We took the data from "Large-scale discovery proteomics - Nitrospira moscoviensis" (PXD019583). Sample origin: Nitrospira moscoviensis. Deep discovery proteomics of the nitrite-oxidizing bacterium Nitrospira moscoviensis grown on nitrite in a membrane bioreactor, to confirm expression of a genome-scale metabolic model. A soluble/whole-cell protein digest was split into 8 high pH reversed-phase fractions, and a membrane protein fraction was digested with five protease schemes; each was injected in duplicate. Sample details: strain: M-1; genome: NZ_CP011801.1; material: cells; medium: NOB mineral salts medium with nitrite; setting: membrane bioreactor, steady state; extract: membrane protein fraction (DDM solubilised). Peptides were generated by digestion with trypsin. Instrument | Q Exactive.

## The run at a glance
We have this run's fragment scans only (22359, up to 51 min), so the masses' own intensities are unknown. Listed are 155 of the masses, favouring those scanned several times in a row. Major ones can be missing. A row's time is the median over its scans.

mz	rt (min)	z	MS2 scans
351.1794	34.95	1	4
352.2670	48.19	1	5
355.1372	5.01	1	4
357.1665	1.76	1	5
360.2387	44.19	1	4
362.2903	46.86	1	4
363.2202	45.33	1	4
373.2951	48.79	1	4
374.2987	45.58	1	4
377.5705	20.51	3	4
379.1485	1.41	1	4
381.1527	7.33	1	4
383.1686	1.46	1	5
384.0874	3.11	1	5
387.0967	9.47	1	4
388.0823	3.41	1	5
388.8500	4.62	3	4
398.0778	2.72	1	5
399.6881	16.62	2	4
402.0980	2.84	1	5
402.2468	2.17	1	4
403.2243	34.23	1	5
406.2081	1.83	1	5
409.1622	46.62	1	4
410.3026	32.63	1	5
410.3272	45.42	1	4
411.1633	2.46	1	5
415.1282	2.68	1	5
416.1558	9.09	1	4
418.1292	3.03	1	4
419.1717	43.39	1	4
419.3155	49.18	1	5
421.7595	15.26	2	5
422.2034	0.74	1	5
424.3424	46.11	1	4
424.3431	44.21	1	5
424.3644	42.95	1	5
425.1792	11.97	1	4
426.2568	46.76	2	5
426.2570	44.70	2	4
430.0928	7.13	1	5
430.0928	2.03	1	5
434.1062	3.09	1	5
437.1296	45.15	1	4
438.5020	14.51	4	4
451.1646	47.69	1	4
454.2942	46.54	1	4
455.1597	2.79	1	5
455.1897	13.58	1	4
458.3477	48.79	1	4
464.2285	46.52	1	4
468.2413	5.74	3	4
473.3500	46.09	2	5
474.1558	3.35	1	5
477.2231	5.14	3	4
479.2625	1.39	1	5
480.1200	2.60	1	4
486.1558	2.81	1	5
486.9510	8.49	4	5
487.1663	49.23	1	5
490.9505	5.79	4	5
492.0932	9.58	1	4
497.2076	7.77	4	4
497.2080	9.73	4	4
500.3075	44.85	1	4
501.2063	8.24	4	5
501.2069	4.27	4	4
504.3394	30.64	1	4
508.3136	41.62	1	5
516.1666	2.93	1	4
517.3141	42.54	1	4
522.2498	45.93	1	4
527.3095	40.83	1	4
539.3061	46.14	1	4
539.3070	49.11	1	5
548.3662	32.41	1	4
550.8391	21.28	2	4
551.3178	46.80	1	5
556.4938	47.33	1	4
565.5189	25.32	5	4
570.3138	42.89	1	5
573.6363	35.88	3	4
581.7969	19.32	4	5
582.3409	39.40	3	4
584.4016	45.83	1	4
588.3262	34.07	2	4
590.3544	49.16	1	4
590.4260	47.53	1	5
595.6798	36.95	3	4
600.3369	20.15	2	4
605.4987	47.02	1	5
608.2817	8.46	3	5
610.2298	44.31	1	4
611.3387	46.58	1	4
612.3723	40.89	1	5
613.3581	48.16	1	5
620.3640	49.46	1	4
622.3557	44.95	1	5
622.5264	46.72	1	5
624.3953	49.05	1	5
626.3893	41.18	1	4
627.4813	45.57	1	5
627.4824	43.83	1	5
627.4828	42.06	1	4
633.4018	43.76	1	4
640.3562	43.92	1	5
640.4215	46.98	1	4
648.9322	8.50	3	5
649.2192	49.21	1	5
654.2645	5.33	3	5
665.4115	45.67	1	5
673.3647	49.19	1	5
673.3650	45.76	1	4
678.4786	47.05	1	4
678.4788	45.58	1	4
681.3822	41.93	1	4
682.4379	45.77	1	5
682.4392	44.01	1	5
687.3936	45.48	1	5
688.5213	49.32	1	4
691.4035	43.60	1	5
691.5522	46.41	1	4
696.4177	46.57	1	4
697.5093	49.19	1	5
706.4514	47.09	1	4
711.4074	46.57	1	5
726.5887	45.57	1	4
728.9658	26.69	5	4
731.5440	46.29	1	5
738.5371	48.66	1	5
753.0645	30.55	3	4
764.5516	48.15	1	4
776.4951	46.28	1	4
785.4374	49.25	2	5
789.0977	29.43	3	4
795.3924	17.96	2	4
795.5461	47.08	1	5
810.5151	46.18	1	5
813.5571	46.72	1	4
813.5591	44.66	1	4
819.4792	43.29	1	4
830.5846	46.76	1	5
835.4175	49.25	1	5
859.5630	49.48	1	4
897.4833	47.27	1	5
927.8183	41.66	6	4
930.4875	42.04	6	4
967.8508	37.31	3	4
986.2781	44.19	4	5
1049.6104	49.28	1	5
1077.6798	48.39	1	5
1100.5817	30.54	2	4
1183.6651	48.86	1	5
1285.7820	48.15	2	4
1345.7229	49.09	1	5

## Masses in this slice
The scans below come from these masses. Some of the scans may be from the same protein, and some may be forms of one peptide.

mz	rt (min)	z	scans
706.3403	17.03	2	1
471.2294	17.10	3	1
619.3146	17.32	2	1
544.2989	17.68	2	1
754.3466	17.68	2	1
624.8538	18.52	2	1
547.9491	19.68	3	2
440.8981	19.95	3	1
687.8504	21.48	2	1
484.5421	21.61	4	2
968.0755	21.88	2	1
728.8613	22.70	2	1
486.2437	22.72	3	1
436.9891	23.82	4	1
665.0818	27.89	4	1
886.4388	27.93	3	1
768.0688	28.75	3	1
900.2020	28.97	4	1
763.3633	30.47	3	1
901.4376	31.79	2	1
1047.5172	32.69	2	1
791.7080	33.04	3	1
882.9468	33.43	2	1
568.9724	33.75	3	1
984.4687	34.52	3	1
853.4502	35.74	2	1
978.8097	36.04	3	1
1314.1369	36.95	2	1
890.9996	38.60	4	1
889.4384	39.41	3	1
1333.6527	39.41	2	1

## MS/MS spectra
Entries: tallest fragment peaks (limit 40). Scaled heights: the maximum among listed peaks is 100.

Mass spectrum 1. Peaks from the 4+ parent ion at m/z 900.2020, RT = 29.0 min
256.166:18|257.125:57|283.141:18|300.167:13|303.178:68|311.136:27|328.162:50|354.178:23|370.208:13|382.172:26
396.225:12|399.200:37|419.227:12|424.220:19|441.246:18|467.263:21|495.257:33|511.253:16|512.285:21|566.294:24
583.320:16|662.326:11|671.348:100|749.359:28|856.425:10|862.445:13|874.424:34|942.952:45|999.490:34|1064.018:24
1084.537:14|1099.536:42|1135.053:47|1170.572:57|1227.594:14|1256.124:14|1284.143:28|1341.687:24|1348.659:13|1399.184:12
Explained peaks: no ion series assigned
Putative peptide: no peptide assigned

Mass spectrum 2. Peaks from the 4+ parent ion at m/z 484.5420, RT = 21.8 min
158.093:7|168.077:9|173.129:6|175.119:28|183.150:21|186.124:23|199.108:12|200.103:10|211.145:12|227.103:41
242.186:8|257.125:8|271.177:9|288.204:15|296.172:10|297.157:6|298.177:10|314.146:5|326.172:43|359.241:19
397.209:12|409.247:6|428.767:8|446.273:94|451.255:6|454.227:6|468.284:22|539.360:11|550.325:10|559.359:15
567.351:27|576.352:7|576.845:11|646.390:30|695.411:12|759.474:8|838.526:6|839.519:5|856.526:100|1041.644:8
Explained peaks: y1 = 175.119; y2 = 288.204; y3 = 359.241; y4 = 446.273; y5 = 559.359; y6 = 646.390; y7 = 759.474; y8 = 856.526; y8++ = 428.767; y10 = 1041.644; b2 = 242.186; b4 = 468.284; b5 = 567.351; b7 = 695.411; y1-NH3 = 158.093; y2-NH3 = 271.177; y11-H2O++ = 576.352; y11-NH3++ = 576.845; b4-NH3 = 451.255; b5-NH3 = 550.325; a5 = 539.360; internal LP-CO = 183.150; internal GK = 186.124; internal PE-CO = 199.108; internal AQ = 200.103; internal LP = 211.145; internal PE = 227.103; internal GAQ = 257.125; internal PLS = 298.177; internal GAQG = 314.146; internal PEV = 326.172; internal PEVA = 397.209
Putative peptide: KLPEVAGAQGKPLSISALR, 99%
From: Uncharacterized protein (NITMOv2_4475, A0A0K2GIZ3)

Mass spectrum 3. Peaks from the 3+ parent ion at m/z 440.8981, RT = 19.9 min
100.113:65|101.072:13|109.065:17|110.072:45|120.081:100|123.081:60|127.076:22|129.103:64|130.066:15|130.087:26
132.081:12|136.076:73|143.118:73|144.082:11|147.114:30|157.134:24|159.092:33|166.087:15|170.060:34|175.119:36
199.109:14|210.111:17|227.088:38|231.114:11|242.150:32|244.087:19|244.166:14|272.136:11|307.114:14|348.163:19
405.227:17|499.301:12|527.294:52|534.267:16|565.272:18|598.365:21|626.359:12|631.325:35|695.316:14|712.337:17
Explained peaks: y1 = 175.119; y5 = 695.316; y5++ = 348.163; b2 = 272.136; b5 = 527.294; b6 = 626.359; y3-CH4SO = 405.227; y4-CH4SO = 534.267; y5-CH4SO = 631.325; b10-NH3++ = 565.272; a5 = 499.301; a6 = 598.365; internal AAV = 242.150; F immonium = 120.081
Putative peptide: DRLAAVPEFM[Oxidation]R, 90%
From: Light-independent protochlorophyllide reductase subunit B-like C-terminal domain-containing protein (NITMOv2_0362, A0A0K2G763)

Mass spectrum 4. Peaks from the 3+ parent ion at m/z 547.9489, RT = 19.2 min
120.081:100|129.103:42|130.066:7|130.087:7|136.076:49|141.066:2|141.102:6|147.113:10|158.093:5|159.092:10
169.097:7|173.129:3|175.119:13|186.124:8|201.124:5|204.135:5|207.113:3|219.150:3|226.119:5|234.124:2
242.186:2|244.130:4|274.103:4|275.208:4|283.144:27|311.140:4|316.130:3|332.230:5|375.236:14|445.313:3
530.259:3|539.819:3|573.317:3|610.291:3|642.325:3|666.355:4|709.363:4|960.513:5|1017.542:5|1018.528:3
Explained peaks: y1 = 147.113; y2 = 332.230; y3 = 445.313; y7 = 960.513; y8 = 1017.542; y9++ = 573.317; y11++ = 666.355; b2 = 311.140; y1-H2O = 129.103; y1-NH3 = 130.087; a2 = 283.144; internal KG = 186.124; internal DK = 244.130; internal WE = 316.130; F immonium = 120.081; Y immonium = 136.076; W immonium = 159.092
Putative peptide: FYADKGAWEELK[Carbamidomethyl]K, 70%
From: Uncharacterized protein (NITMOv2_4475, A0A0K2GIZ3), if the peptide is right

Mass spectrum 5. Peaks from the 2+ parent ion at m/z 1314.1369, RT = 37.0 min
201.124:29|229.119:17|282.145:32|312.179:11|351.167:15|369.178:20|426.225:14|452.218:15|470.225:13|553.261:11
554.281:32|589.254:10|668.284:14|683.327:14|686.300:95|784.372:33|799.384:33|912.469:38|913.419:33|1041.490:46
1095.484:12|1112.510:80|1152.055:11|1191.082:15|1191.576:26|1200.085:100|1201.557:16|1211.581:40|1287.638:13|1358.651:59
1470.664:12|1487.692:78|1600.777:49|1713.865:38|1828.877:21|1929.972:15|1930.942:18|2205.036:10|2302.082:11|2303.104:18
Explained peaks: y2 = 312.179; y3 = 426.225; y4 = 554.281; y5 = 683.327; y6 = 784.372; y7 = 913.419; y9 = 1112.510; y10 = 1211.581; y11 = 1358.651; y12 = 1487.692; y13 = 1600.777; y14 = 1713.865; y15 = 1828.877; y19 = 2205.036; y20 = 2302.082; y21++ = 1200.085; b2 = 229.119; b8 = 799.384; y9-NH3 = 1095.484; y12-NH3 = 1470.664; y21-H2O++ = 1191.082; y21-NH3++ = 1191.576; a2 = 201.124; internal PPS = 282.145; internal PPSS = 369.178; internal PPSST = 470.225
Putative peptide: EVPPSSTTDLIEFVAQETEQNHR, 99%
From: Uncharacterized protein (NITMOv2_4475, A0A0K2GIZ3)

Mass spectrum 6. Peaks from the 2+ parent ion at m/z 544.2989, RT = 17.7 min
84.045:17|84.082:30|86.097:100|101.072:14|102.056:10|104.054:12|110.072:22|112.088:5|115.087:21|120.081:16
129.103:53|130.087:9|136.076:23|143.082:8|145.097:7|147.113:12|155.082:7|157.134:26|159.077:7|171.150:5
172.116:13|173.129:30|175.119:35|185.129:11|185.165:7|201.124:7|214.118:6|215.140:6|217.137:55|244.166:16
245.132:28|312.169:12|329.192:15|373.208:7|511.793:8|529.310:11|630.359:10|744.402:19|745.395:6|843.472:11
Explained peaks: y1 = 175.119; y3 = 329.192; y5 = 529.310; y6 = 630.359; y7 = 744.402; y8 = 843.472; b2 = 245.132; y3-NH3 = 312.169; a2 = 217.137; internal PG = 155.082; internal TV-CO = 173.129; internal TV = 201.124; internal VN = 214.118; L/I immonium = 86.097; M immonium = 104.054; R-NH3 immonium = 112.088
Putative peptide: MLVNTTVPGR, 90%
From: Nitrate ABC transporter, integral membrane subunit (Modular protein) (nrtB, A0A0K2G9T2)

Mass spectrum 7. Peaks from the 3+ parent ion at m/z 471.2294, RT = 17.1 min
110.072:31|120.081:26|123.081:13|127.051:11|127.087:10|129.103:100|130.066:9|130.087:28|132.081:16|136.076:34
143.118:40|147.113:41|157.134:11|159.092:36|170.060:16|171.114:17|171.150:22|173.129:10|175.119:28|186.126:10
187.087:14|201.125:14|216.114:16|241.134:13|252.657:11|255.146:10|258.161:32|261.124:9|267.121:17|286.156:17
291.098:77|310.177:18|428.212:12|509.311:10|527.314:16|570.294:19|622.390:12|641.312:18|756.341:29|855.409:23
Explained peaks: y1 = 175.119; y5 = 641.312; y6 = 756.341; y7 = 855.409; y7++ = 428.212; H immonium = 110.072; W immonium = 159.092
Putative peptide: GDVWVVDTNNHR, 90%
From: Putative NHL repeat protein (NITMOv2_1342, A0A0K2G9Z7)

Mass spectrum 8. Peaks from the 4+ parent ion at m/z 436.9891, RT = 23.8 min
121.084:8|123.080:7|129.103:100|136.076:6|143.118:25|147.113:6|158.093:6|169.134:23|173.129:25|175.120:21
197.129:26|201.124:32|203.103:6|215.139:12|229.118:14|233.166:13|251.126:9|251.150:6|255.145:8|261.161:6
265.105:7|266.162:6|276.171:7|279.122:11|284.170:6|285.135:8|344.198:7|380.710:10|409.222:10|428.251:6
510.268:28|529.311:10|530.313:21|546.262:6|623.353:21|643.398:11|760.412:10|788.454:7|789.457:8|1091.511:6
Explained peaks: y1 = 175.120; y3 = 409.222; y4 = 510.268; y5 = 623.353; y6 = 760.412; y6++ = 380.710; y9 = 1091.511; y9++ = 546.262; y1-NH3 = 158.093; a2 = 143.118; internal GLKE = 428.251
Putative peptide: LGLKEIDSEHLTSFR, 90%
From: Light-independent protochlorophyllide reductase subunit B-like C-terminal domain-containing protein (NITMOv2_0362, A0A0K2G763)

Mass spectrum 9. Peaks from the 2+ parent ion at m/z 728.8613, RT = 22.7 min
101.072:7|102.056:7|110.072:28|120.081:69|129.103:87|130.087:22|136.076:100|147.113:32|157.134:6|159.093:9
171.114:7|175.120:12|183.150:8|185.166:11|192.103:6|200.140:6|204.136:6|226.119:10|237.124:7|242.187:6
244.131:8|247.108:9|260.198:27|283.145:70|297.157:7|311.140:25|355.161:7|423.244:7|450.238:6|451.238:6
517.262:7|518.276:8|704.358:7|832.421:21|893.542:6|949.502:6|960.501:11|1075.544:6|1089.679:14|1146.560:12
Explained peaks: y1 = 147.113; y2 = 260.198; y4 = 518.276; y5 = 704.358; y7 = 832.421; y8 = 960.501; y9 = 1075.544; y10 = 1146.560; b2 = 311.140; y1-H2O = 129.103; y1-NH3 = 130.087; y2-H2O = 242.187; a2 = 283.145; internal DK = 244.131; E immonium = 102.056; F immonium = 120.081; Y immonium = 136.076; W immonium = 159.093
Putative peptide: FYADKGAWEELK, 99%
From: Uncharacterized protein (NITMOv2_4475, A0A0K2GIZ3)

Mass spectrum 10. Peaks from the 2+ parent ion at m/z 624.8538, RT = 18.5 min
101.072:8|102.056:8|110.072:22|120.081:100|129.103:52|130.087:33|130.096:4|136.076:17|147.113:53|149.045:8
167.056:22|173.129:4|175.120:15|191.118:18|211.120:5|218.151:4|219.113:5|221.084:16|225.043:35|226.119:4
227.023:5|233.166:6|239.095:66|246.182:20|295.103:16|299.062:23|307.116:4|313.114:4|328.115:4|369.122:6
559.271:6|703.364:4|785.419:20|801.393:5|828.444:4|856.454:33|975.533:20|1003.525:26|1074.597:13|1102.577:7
Explained peaks: y1 = 147.113; y2 = 246.182; b7 = 785.419; b8 = 856.454; b9 = 1003.525; y1-H2O = 129.103; y1-NH3 = 130.087; b2-NH3 = 211.120; a9 = 975.533; internal AF-CO = 191.118; internal AF = 219.113; E immonium = 102.056; F immonium = 120.081
Putative peptide: ARVELSEAFVK, 90%
From: Nitrate ABC transporter, integral membrane subunit (Modular protein) (nrtB, A0A0K2G9T2)

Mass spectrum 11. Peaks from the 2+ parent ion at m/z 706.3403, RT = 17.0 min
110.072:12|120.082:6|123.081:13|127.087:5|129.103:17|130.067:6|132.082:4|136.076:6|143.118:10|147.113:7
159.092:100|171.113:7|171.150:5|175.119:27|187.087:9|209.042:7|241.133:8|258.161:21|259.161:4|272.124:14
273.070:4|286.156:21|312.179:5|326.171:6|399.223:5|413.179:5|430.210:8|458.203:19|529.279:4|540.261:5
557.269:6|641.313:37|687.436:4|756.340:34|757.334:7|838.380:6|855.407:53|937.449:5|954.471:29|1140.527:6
The same neutral mass as scan 7, at another charge and at about the same time. Shared peaks include that scan's y1, y5, y6 and y7.
Explained peaks: y1 = 175.119; y2 = 312.179; y4 = 540.261; y5 = 641.313; y6 = 756.340; y7 = 855.407; y8 = 954.471; b3 = 272.124; b4 = 458.203; b5 = 557.269; y7-NH3 = 838.380; y8-NH3 = 937.449; a4 = 430.210; a5 = 529.279; internal VW-CO = 258.161; internal VW = 286.156; H immonium = 110.072; W immonium = 159.092
Putative peptide: GDVWVVDTNNHR, 99%
From: Putative NHL repeat protein (NITMOv2_1342, A0A0K2G9Z7)

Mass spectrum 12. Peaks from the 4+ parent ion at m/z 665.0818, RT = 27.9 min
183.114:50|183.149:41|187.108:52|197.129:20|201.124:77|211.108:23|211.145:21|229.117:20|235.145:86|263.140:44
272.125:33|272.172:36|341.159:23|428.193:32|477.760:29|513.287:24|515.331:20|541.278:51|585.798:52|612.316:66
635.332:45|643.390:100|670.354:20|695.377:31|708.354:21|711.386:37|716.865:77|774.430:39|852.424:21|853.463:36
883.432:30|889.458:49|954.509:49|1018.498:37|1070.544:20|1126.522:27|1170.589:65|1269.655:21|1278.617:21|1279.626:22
Explained peaks: y7 = 853.463; y8 = 954.509; y8++ = 477.760; y10 = 1170.589; y10++ = 585.798; y11 = 1269.655; y11++ = 635.332; y12++ = 716.865; y15++ = 852.424; b4 = 428.193; b5 = 541.278; b6 = 612.316; b7 = 711.386; b9 = 883.432; b12 = 1126.522; y12-NH3++ = 708.354; a5 = 513.287; internal VT-H2O = 183.114; internal VT = 201.124; internal VY-CO = 235.145; internal VY = 263.140; internal VDG = 272.125; internal PWG = 341.159
Putative peptide: SPWGIAVDGAGDVYVTDTGNHRIEK, 99%
From: Putative NHL repeat protein (NITMOv2_1342, A0A0K2G9Z7)

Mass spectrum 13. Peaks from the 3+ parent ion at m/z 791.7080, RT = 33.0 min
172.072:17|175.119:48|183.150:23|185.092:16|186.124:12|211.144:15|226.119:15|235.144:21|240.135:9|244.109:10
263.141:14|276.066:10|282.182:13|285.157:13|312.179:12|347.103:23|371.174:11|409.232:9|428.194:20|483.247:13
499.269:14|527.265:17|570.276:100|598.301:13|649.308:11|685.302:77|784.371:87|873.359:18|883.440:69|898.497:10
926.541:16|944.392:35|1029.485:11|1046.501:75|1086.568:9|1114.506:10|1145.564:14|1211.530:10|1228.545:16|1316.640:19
Explained peaks: y1 = 175.119; y2 = 312.179; y4 = 483.247; y5 = 570.276; y6 = 685.302; y7 = 784.371; y8 = 883.440; y9 = 1046.501; y10 = 1145.564; y12 = 1316.640; b2 = 185.092; b3 = 371.174; b4 = 428.194; b5 = 527.265; b6 = 598.301; b8 = 873.359; b9 = 944.392; b11 = 1114.506; b12 = 1228.545; y9-NH3 = 1029.485; b12-NH3 = 1211.530; a5 = 499.269; internal GN = 172.072; internal VY-CO = 235.144; internal WG = 244.109; internal VY = 263.141; internal C[Carbamidomethyl]D = 276.066; internal LGN = 285.157; internal AC[Carbamidomethyl]D = 347.103
Putative peptide: SPWGVAC[Carbamidomethyl]DALGNVYVVDSGNHR, 95%
From: Putative NHL repeat protein (NITMOv2_1342, A0A0K2G9Z7)

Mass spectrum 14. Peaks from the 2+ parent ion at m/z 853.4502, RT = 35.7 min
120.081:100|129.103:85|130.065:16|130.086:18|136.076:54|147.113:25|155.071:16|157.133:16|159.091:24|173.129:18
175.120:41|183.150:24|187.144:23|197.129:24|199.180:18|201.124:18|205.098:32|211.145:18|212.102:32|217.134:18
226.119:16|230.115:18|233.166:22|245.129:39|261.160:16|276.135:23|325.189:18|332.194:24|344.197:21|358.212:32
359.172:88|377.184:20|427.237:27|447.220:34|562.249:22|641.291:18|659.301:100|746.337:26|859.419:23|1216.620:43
Explained peaks: y1 = 147.113; y3 = 332.194; y4 = 447.220; y5 = 562.249; y6 = 659.301; y7 = 746.337; y8 = 859.419; y11 = 1216.620; b2 = 205.098; b3 = 276.135; b4 = 377.184; y1-H2O = 129.103; y1-NH3 = 130.086; y6-H2O = 641.291; b4-H2O = 359.172; internal LS-CO = 173.129; internal IP-CO = 183.150; internal LS = 201.124; internal IP = 211.145; internal GAT-H2O = 212.102; internal PF-CO = 217.134; internal GAT = 230.115; internal FI-CO = 233.166; internal PF = 245.129; internal FI = 261.160; internal IPF = 358.212; F immonium = 120.081
Putative peptide: FGATIPFILSPN[Deamidated]DGQK, 99%
From: Putative NHL repeat protein (NITMOv2_1342, A0A0K2G9Z7)

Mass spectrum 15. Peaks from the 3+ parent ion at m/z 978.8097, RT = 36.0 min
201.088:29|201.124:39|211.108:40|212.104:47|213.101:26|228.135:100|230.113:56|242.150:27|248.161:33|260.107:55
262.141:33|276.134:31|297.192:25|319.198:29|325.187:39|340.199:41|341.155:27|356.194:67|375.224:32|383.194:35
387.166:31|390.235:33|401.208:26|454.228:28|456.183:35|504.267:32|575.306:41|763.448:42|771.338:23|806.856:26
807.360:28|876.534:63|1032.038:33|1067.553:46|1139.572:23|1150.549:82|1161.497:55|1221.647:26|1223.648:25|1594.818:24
Explained peaks: y2 = 262.141; y3 = 375.224; y4 = 504.267; y5 = 575.306; y21++ = 1150.549; b2 = 228.135; b3 = 356.194; b2-NH3 = 211.108
Putative peptide: VQQFMPAEEGSERLQEDAEALAELDK with an M+1 precursor, 90%
From: Putative NHL repeat protein (NITMOv2_1342, A0A0K2G9Z7)

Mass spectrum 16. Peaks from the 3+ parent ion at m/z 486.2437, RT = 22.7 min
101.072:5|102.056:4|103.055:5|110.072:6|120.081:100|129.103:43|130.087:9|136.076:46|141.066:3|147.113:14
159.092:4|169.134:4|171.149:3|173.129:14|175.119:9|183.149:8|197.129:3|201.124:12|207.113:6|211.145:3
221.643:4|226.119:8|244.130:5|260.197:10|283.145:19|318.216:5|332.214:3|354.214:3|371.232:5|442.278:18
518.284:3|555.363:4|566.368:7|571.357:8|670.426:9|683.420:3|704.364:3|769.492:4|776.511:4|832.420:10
Same neutral mass as scan 9, at another charge and at about the same time. The peaks in common include scan 9's y1, y2, y4, y5 and y7.
Explained peaks: y1 = 147.113; y2 = 260.197; y4 = 518.284; y5 = 704.364; y7 = 832.420; y1-H2O = 129.103; y1-NH3 = 130.087; y3-H2O = 371.232; a2 = 283.145; internal DK = 244.130; E immonium = 102.056; F immonium = 120.081; Y immonium = 136.076; W immonium = 159.092
Putative peptide: FYADKGAWEELK, 90%
From: Uncharacterized protein (NITMOv2_4475, A0A0K2GIZ3)
Probable second peptide in the scan: LGAKPVPIQIPIGR (3+), giving y1 = 175.119; y4 = 442.278; y5 = 555.363; b6 = 566.368; y6 = 683.420

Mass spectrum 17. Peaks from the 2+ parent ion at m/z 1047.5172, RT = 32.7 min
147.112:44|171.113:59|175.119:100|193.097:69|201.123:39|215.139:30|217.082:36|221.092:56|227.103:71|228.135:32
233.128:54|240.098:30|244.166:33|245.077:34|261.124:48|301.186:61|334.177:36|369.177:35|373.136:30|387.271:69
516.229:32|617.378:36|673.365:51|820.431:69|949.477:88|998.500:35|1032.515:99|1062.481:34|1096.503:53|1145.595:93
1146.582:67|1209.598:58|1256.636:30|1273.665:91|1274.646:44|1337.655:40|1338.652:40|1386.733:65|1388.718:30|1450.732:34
Explained peaks: y1 = 175.119; y3 = 387.271; y6 = 673.365; y7 = 820.431; y8 = 949.477; y9 = 1096.503; y10 = 1209.598; y11 = 1337.655; y12 = 1450.732; b2 = 171.113; b5 = 516.229; b9 = 998.500; y9-CH4SO = 1032.515; y10-CH4SO = 1145.595; y12-CH4SO = 1386.733; b4-H2O = 369.177; a3 = 244.166; internal DEQ = 373.136; y11 isotope = 1338.652
Putative peptide: GLTDEQLQLM[Oxidation]EFNGDIVR, 99%
From: Nitrate ABC transporter, integral membrane subunit (Modular protein) (nrtB, A0A0K2G9T2)

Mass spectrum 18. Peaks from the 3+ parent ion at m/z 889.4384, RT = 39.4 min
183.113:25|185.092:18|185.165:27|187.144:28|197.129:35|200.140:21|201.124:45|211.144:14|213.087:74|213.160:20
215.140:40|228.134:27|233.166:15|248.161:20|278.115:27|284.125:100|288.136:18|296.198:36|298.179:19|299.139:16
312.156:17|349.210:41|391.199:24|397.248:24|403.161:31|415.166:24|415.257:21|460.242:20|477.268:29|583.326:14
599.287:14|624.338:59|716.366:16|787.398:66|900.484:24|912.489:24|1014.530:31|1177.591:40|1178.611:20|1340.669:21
Explained peaks: y2 = 248.161; y3 = 349.210; y4 = 477.268; y5 = 624.338; y6 = 787.398; y7 = 900.484; y8 = 1014.530; y9 = 1177.591; y10 = 1340.669; b2 = 201.124; b4 = 415.257; b6 = 716.366; b8 = 912.489; y4-NH3 = 460.242; b2-H2O = 183.113; b3-H2O = 296.198; b4-H2O = 397.248; b5-H2O = 583.326; internal DP-CO = 185.092; internal TI-CO = 187.144; internal PV = 197.129; internal NL-CO = 200.140; internal DP = 213.087; internal TI = 215.140; internal NL = 228.134; internal YN = 278.115; internal PDA = 284.125; internal TW = 288.136; internal DPV = 312.156; internal YNL = 391.199; internal TWD = 403.161; internal PDAM = 415.166
Putative peptide: VTITWDPVPDAMYYNLYFQTTK, 99%
From: Putative NHL repeat protein (NITMOv2_1342, A0A0K2G9Z7)

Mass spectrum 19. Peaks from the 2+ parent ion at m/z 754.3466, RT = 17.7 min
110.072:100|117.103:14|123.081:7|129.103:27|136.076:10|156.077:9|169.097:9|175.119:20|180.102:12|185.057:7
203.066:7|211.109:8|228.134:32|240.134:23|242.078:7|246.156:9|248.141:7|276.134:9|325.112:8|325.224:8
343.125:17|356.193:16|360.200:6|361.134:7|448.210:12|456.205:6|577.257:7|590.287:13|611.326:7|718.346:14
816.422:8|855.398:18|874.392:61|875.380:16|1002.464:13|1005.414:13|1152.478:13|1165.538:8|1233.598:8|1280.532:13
Explained peaks: y1 = 175.119; y4 = 448.210; y5 = 577.257; y8 = 874.392; y9 = 1005.414; b2 = 228.134; b3 = 356.193; b2-NH3 = 211.109
Putative peptide: VQQFMPAEEGSER, 99%
From: Putative NHL repeat protein (NITMOv2_1342, A0A0K2G9Z7)

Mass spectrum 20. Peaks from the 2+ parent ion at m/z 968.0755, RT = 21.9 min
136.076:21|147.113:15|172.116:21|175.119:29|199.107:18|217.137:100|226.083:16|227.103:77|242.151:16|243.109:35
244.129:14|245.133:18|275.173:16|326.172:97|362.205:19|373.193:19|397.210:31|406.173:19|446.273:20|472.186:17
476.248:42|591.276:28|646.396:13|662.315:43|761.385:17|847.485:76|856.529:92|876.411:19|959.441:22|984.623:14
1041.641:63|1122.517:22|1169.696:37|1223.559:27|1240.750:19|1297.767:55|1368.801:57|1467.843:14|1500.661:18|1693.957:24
The same neutral mass as scan 2, in a different charge state and at about the same time. Shared peaks include scan 2's y1, y4, y6, y8 and y10.
Explained peaks: y1 = 175.119; y4 = 446.273; y6 = 646.396; y8 = 856.529; y9 = 984.623; y10 = 1041.641; y11 = 1169.696; y12 = 1240.750; y13 = 1297.767; y14 = 1368.801; y17 = 1693.957; y17++ = 847.485; internal PEV = 326.172; internal PEVA = 397.210
Putative peptide: KLPEVAGAQGKPLSISALR, 99%
From: Uncharacterized protein (NITMOv2_4475, A0A0K2GIZ3)
Probable second peptide in the scan: MIQNYTYM[Oxidation]DVADNSGAK (2+), giving y1 = 147.113; b2 = 245.133; y3 = 275.173; y4 = 362.205; b3 = 373.193; y5 = 476.248; y6 = 591.276; y7 = 662.315; y8 = 761.385; y9 = 876.411

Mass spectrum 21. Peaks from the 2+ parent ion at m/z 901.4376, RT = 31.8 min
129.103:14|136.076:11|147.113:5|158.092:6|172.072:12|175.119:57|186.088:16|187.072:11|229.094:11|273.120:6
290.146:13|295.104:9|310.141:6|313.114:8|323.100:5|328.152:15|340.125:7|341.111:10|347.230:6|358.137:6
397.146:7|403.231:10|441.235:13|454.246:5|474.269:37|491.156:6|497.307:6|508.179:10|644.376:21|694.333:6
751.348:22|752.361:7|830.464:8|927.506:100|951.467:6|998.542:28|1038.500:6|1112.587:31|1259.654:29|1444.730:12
Explained peaks: y1 = 175.119; y2 = 290.146; y3 = 403.231; y4 = 474.269; y6 = 644.376; y7 = 830.464; y8 = 927.506; y9 = 998.542; y10 = 1112.587; y11 = 1259.654; y13 = 1444.730; b2 = 172.072; b3 = 229.094; b4 = 358.137; y1-NH3 = 158.092; y2-NH3 = 273.120; b4-H2O = 340.125; b4-NH3 = 341.111; b5-H2O = 397.146; internal GQ = 186.088; internal GE = 187.072; internal PWGI = 454.246
Putative peptide: GNGEGQFNAPWGIAIDR, 99%
From: Putative NHL repeat protein (NITMOv2_1342, A0A0K2G9Z7)
Probable second peptide in the scan: GGGGSFGYSYGGGSGGGFSASSLGGGFGGGSR (3+), giving y8 = 694.333; y9 = 751.348; y11 = 951.467; y12 = 1038.500

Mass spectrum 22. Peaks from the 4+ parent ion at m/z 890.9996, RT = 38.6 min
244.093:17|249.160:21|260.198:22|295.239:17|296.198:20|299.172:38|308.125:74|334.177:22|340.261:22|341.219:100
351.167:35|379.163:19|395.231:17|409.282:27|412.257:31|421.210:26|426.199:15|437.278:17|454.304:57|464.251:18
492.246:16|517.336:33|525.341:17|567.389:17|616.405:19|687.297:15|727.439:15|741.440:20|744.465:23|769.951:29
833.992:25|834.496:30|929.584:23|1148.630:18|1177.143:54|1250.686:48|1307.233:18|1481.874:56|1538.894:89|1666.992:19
Explained peaks: no ion series assigned
Putative peptide: none found

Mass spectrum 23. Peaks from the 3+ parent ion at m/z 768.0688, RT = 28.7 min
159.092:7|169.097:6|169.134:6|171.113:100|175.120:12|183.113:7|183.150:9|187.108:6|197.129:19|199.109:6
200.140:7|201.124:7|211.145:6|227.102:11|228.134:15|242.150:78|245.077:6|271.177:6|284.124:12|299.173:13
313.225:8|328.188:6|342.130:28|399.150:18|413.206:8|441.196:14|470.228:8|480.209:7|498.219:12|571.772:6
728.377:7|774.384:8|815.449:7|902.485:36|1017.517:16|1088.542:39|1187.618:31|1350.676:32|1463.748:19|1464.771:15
Explained peaks: y7 = 815.449; y8 = 902.485; y9 = 1017.517; y10 = 1088.542; y11 = 1187.618; y12 = 1350.676; y13 = 1463.748; b2 = 171.113; b3 = 242.150; internal PE-CO = 199.109; internal VQ-CO = 200.140; internal PE = 227.102; internal VQ = 228.134; internal ED = 245.077; internal GPE = 284.124; internal DVL = 328.188; internal PED = 342.130; internal GPED = 399.150; internal PEDV = 441.196
Putative peptide: GLAVGPEDVLYVADSGNNRVQK with an M+1 precursor, 90%
From: Putative NHL repeat protein (NITMOv2_1342, A0A0K2G9Z7)

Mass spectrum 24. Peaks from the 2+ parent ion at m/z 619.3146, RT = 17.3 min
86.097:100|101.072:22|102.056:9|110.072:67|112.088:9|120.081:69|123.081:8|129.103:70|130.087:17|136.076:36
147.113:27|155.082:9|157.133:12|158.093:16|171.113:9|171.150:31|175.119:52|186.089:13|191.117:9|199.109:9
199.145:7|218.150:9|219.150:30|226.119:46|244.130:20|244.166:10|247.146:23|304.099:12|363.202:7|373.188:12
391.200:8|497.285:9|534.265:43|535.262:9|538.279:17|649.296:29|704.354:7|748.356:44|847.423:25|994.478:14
Explained peaks: y1 = 175.119; y5 = 534.265; y6 = 649.296; y7 = 748.356; y8 = 847.423; y9 = 994.478; b3 = 244.130; b4 = 391.200; b7 = 704.354; y1-NH3 = 158.093; y10-H2O++ = 538.279; b3-H2O = 226.119; b4-H2O = 373.188; a4 = 363.202; internal VV-CO = 171.150; internal VV = 199.145; internal VF-CO = 219.150; internal VF = 247.146; R-NH3 immonium = 112.088; F immonium = 120.081
Putative peptide: GSVFVVDSGNTR, 99%
From: Putative NHL repeat protein (NITMOv2_1342, A0A0K2G9Z7)

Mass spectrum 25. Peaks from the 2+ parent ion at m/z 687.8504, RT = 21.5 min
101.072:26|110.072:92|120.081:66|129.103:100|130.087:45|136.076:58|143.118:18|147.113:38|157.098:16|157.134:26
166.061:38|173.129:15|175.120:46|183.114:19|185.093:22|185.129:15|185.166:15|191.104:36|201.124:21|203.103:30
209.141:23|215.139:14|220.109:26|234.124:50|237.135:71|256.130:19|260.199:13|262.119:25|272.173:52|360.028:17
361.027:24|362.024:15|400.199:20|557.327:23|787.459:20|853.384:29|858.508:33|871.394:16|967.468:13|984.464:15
Explained peaks: no ion series assigned
Putative peptide: none found

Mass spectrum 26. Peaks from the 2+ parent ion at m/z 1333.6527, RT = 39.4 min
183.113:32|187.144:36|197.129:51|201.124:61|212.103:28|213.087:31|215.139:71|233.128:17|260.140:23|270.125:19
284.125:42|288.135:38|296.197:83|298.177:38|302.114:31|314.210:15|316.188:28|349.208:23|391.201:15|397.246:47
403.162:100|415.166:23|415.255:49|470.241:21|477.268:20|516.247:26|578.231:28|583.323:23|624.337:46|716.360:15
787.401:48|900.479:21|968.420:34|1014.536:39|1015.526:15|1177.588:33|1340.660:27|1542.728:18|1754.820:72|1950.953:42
Same neutral mass as scan 18, at another charge and at about the same time. The peaks in common include that scan's y3, y4, y5, y6, y7, y8, y9 and y10.
Explained peaks: y3 = 349.208; y4 = 477.268; y5 = 624.337; y6 = 787.401; y7 = 900.479; y8 = 1014.536; y9 = 1177.588; y10 = 1340.660; y12 = 1542.728; y14 = 1754.820; y16 = 1950.953; b2 = 201.124; b3 = 314.210; b4 = 415.255; b6 = 716.360; b2-H2O = 183.113; b3-H2O = 296.197; b4-H2O = 397.246; b5-H2O = 583.323; internal TI-CO = 187.144; internal PV = 197.129; internal DP = 213.087; internal TI = 215.139; internal TW-CO = 260.140; internal TW-H2O = 270.125; internal PDA = 284.125; internal TW = 288.135; internal TIT-H2O = 298.177; internal WD = 302.114; internal TIT = 316.188; internal YNL = 391.201; internal TWD = 403.162; internal PDAM = 415.166; internal ITWD = 516.247; internal PDAMY = 578.231
Putative peptide: VTITWDPVPDAMYYNLYFQTTK, 99%
From: Putative NHL repeat protein (NITMOv2_1342, A0A0K2G9Z7)

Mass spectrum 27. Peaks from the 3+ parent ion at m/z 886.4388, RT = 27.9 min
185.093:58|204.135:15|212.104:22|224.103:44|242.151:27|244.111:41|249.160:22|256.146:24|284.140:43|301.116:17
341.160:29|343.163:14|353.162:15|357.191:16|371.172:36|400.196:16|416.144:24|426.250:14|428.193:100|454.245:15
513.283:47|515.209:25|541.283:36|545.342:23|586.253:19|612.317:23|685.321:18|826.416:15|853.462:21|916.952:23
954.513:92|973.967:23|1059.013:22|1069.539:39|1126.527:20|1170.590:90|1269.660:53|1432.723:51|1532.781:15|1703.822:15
Same neutral mass as scan 12, at another charge and at about the same time. The peaks in common include scan 12's b4, b5, b6, b12, y7, y8, y10 and y11.
Explained peaks: y4 = 545.342; y7 = 853.462; y8 = 954.513; y9 = 1069.539; y10 = 1170.590; y11 = 1269.660; y12 = 1432.723; y18++ = 973.967; y20++ = 1059.013; b2 = 185.093; b3 = 371.172; b4 = 428.193; b5 = 541.283; b6 = 612.317; b8 = 826.416; b12 = 1126.527; b17 = 1703.822; b3-H2O = 353.162; a4 = 400.196; a5 = 513.283; internal GIA = 242.151; internal WG = 244.111; internal PW-CO = 256.146; internal PW = 284.140; internal DGAG = 301.116; internal PWG = 341.160; internal AVDG = 343.163; internal WGI = 357.191; internal PWGI = 454.245
Putative peptide: SPWGIAVDGAGDVYVTDTGNHRIEK, 99%
From: Putative NHL repeat protein (NITMOv2_1342, A0A0K2G9Z7)

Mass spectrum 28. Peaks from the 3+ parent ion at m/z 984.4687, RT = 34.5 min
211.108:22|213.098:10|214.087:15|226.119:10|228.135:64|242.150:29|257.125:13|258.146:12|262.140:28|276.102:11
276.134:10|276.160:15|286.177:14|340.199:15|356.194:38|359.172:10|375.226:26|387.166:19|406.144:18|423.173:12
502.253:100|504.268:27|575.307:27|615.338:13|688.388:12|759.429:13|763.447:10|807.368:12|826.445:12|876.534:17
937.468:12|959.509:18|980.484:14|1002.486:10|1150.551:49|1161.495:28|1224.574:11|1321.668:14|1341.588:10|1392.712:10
Explained peaks: y2 = 262.140; y3 = 375.226; y4 = 504.268; y5 = 575.307; y6 = 688.388; y7 = 759.429; y9 = 959.509; y17++ = 937.468; y21++ = 1150.551; b2 = 228.135; b3 = 356.194; b2-NH3 = 211.108; internal LQ = 242.150; internal QQ = 257.125; internal QF = 276.134; internal QFM[Oxidation] = 423.173
Putative peptide: VQQFM[Oxidation]PAEEGSERLQEDAEALAELDK with an M+2 precursor, 90%
From: Putative NHL repeat protein (NITMOv2_1342, A0A0K2G9Z7)

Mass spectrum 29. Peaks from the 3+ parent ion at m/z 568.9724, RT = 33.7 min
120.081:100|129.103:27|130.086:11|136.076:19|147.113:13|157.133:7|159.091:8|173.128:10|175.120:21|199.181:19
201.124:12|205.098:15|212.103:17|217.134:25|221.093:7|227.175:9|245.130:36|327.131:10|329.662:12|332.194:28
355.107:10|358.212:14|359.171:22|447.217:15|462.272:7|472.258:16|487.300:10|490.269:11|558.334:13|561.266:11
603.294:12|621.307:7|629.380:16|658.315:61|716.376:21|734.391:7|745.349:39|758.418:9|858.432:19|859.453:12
Compared with scan 14, the neutral mass is about 0.99 Da lighter. Shared peaks include scan 14's b2, y1, y3 and y4. Shifted by that mass: that scan's y5 to 561.266, y6 to 658.315, y7 to 745.349, y8 to 858.432.
Explained peaks: y1 = 147.113; y3 = 332.194; y4 = 447.217; y5 = 561.266; y6 = 658.315; y6++ = 329.662; y7 = 745.349; y8 = 858.432; b2 = 205.098; b5 = 490.269; b7 = 734.391; y1-H2O = 129.103; y1-NH3 = 130.086; b4-H2O = 359.171; b5-H2O = 472.258; b7-H2O = 716.376; a5 = 462.272; internal LS-CO = 173.128; internal IL-CO = 199.181; internal LS = 201.124; internal PN = 212.103; internal PF-CO = 217.134; internal IL = 227.175; internal PF = 245.130; internal PND = 327.131; internal IPF = 358.212; F immonium = 120.081
Putative peptide: FGATIPFILSPNDGQK, 99%
From: Putative NHL repeat protein (NITMOv2_1342, A0A0K2G9Z7)

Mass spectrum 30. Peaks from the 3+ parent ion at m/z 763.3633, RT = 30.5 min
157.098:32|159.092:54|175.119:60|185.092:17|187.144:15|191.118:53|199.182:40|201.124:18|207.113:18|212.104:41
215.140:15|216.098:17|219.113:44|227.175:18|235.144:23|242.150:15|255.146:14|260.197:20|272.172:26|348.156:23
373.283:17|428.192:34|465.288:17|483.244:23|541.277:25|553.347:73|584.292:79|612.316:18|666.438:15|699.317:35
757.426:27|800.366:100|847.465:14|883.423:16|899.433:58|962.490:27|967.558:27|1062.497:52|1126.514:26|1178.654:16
Explained peaks: y1 = 175.119; y4 = 483.244; y5 = 584.292; y6 = 699.317; y7 = 800.366; y8 = 899.433; y9 = 1062.497; b2 = 185.092; b4 = 428.192; b5 = 541.277; b6 = 612.316; b9 = 883.423; b12 = 1126.514; a2 = 157.098; internal VT = 201.124; internal GIA = 242.150; W immonium = 159.092
Putative peptide: SPWGIAVDGAGDVYVTDTGNHR with an M+1 precursor, 99%
From: Putative NHL repeat protein (NITMOv2_1342, A0A0K2G9Z7)

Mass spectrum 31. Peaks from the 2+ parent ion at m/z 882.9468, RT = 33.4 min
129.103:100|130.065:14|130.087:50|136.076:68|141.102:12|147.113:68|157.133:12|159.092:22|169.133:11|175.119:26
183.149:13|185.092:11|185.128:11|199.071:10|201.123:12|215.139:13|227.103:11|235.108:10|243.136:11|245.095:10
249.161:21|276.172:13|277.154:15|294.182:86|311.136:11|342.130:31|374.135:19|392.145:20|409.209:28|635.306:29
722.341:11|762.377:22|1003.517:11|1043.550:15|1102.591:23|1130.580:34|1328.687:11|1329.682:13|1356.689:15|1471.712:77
Explained peaks: y1 = 147.113; y2 = 294.182; y3 = 409.209; y5 = 635.306; y6 = 722.341; y9 = 1003.517; b3 = 392.145; b6 = 762.377; b9 = 1043.550; b10 = 1130.580; b12 = 1356.689; b13 = 1471.712; y1-H2O = 129.103; y1-NH3 = 130.087; y2-H2O = 276.172; y2-NH3 = 277.154; b2-H2O = 245.095; b3-H2O = 374.135; a2 = 235.108; a10 = 1102.591; a12 = 1328.687; internal IA-CO = 157.133; internal SP = 185.092; internal IA = 185.128; internal LT = 215.139; internal PE = 227.103; internal EL = 243.136; internal PED = 342.130; a12 isotope = 1329.682
Putative peptide: [Formyl]-FSELTRPIASPEDFK, 80%
From: Putative NHL repeat protein (NITMOv2_1342, A0A0K2G9Z7), if the peptide is right

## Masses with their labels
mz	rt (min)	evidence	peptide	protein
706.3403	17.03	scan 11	GDVWVVDTNNHR	Putative NHL repeat protein (A0A0K2G9Z7)
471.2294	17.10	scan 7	GDVWVVDTNNHR	Putative NHL repeat protein (A0A0K2G9Z7)
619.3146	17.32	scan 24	GSVFVVDSGNTR	Putative NHL repeat protein (A0A0K2G9Z7)
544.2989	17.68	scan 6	MLVNTTVPGR	nrtB
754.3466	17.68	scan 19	VQQFMPAEEGSER	Putative NHL repeat protein (A0A0K2G9Z7)
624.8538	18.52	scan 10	ARVELSEAFVK	nrtB
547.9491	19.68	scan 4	FYADKGAWEELK[Carbamidomethyl]K (uncertain)	Uncharacterized protein (A0A0K2GIZ3), if the peptide is right
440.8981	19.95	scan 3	DRLAAVPEFM[Oxidation]R	Light-independent protochlorophyllide reductase subunit B-like C-terminal domain-containing protein (A0A0K2G763)
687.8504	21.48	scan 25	unassigned	-
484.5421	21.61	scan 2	KLPEVAGAQGKPLSISALR	Uncharacterized protein (A0A0K2GIZ3)
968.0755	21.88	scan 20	KLPEVAGAQGKPLSISALR	Uncharacterized protein (A0A0K2GIZ3)
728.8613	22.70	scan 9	FYADKGAWEELK	Uncharacterized protein (A0A0K2GIZ3)
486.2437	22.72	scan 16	FYADKGAWEELK	Uncharacterized protein (A0A0K2GIZ3)
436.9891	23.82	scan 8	LGLKEIDSEHLTSFR	Light-independent protochlorophyllide reductase subunit B-like C-terminal domain-containing protein (A0A0K2G763)
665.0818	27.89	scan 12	SPWGIAVDGAGDVYVTDTGNHRIEK	Putative NHL repeat protein (A0A0K2G9Z7)
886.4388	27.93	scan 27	SPWGIAVDGAGDVYVTDTGNHRIEK	Putative NHL repeat protein (A0A0K2G9Z7)
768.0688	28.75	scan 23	GLAVGPEDVLYVADSGNNRVQK with an M+1 precursor	Putative NHL repeat protein (A0A0K2G9Z7)
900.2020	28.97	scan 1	unassigned	-
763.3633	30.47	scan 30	SPWGIAVDGAGDVYVTDTGNHR with an M+1 precursor	Putative NHL repeat protein (A0A0K2G9Z7)
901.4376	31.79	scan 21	GNGEGQFNAPWGIAIDR	Putative NHL repeat protein (A0A0K2G9Z7)
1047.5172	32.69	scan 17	GLTDEQLQLM[Oxidation]EFNGDIVR	nrtB
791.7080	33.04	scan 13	SPWGVAC[Carbamidomethyl]DALGNVYVVDSGNHR	Putative NHL repeat protein (A0A0K2G9Z7)
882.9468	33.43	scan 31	[Formyl]-FSELTRPIASPEDFK (uncertain)	Putative NHL repeat protein (A0A0K2G9Z7), if the peptide is right
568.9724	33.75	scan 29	FGATIPFILSPNDGQK	Putative NHL repeat protein (A0A0K2G9Z7)
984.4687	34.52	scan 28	VQQFM[Oxidation]PAEEGSERLQEDAEALAELDK with an M+2 precursor	Putative NHL repeat protein (A0A0K2G9Z7)
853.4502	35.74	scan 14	FGATIPFILSPN[Deamidated]DGQK	Putative NHL repeat protein (A0A0K2G9Z7)
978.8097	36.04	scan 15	VQQFMPAEEGSERLQEDAEALAELDK with an M+1 precursor	Putative NHL repeat protein (A0A0K2G9Z7)
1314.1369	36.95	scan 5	EVPPSSTTDLIEFVAQETEQNHR	Uncharacterized protein (A0A0K2GIZ3)
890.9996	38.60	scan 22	unassigned	-
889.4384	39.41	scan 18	VTITWDPVPDAMYYNLYFQTTK	Putative NHL repeat protein (A0A0K2G9Z7)
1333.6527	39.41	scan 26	VTITWDPVPDAMYYNLYFQTTK	Putative NHL repeat protein (A0A0K2G9Z7)

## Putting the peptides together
- Scans 2, 5, 9, 16 and 20: 3 peptides of Uncharacterized protein (NITMOv2_4475, A0A0K2GIZ3). These scans cover residues 87-98, 112-134 and 141-159 of its 218 residues. Scan 4 may belong here too.
- Scans 3 and 8: 2 peptides of Light-independent protochlorophyllide reductase subunit B-like C-terminal domain-containing protein (NITMOv2_0362, A0A0K2G763). These scans cover residues 93-103 and 237-251 of its 333 residues.
- Scans 6, 10 and 17: 3 peptides of Nitrate ABC transporter, integral membrane subunit (Modular protein) (nrtB, A0A0K2G9T2). These scans cover residues 1-10, 67-84 and 112-122 of its 325 residues.
- Scans 7, 11, 12, 13, 14, 15, 18, 19, 21, 23, 24, 26, 27, 28, 29 and 30: 11 peptides of Putative NHL repeat protein (NITMOv2_1342, A0A0K2G9Z7). These scans cover residues 55-76, 222-243, 365-386, 616-631, 740-751, 770-786, 888-912 and 945-982 of its 989 residues. Scan 31 may belong here too.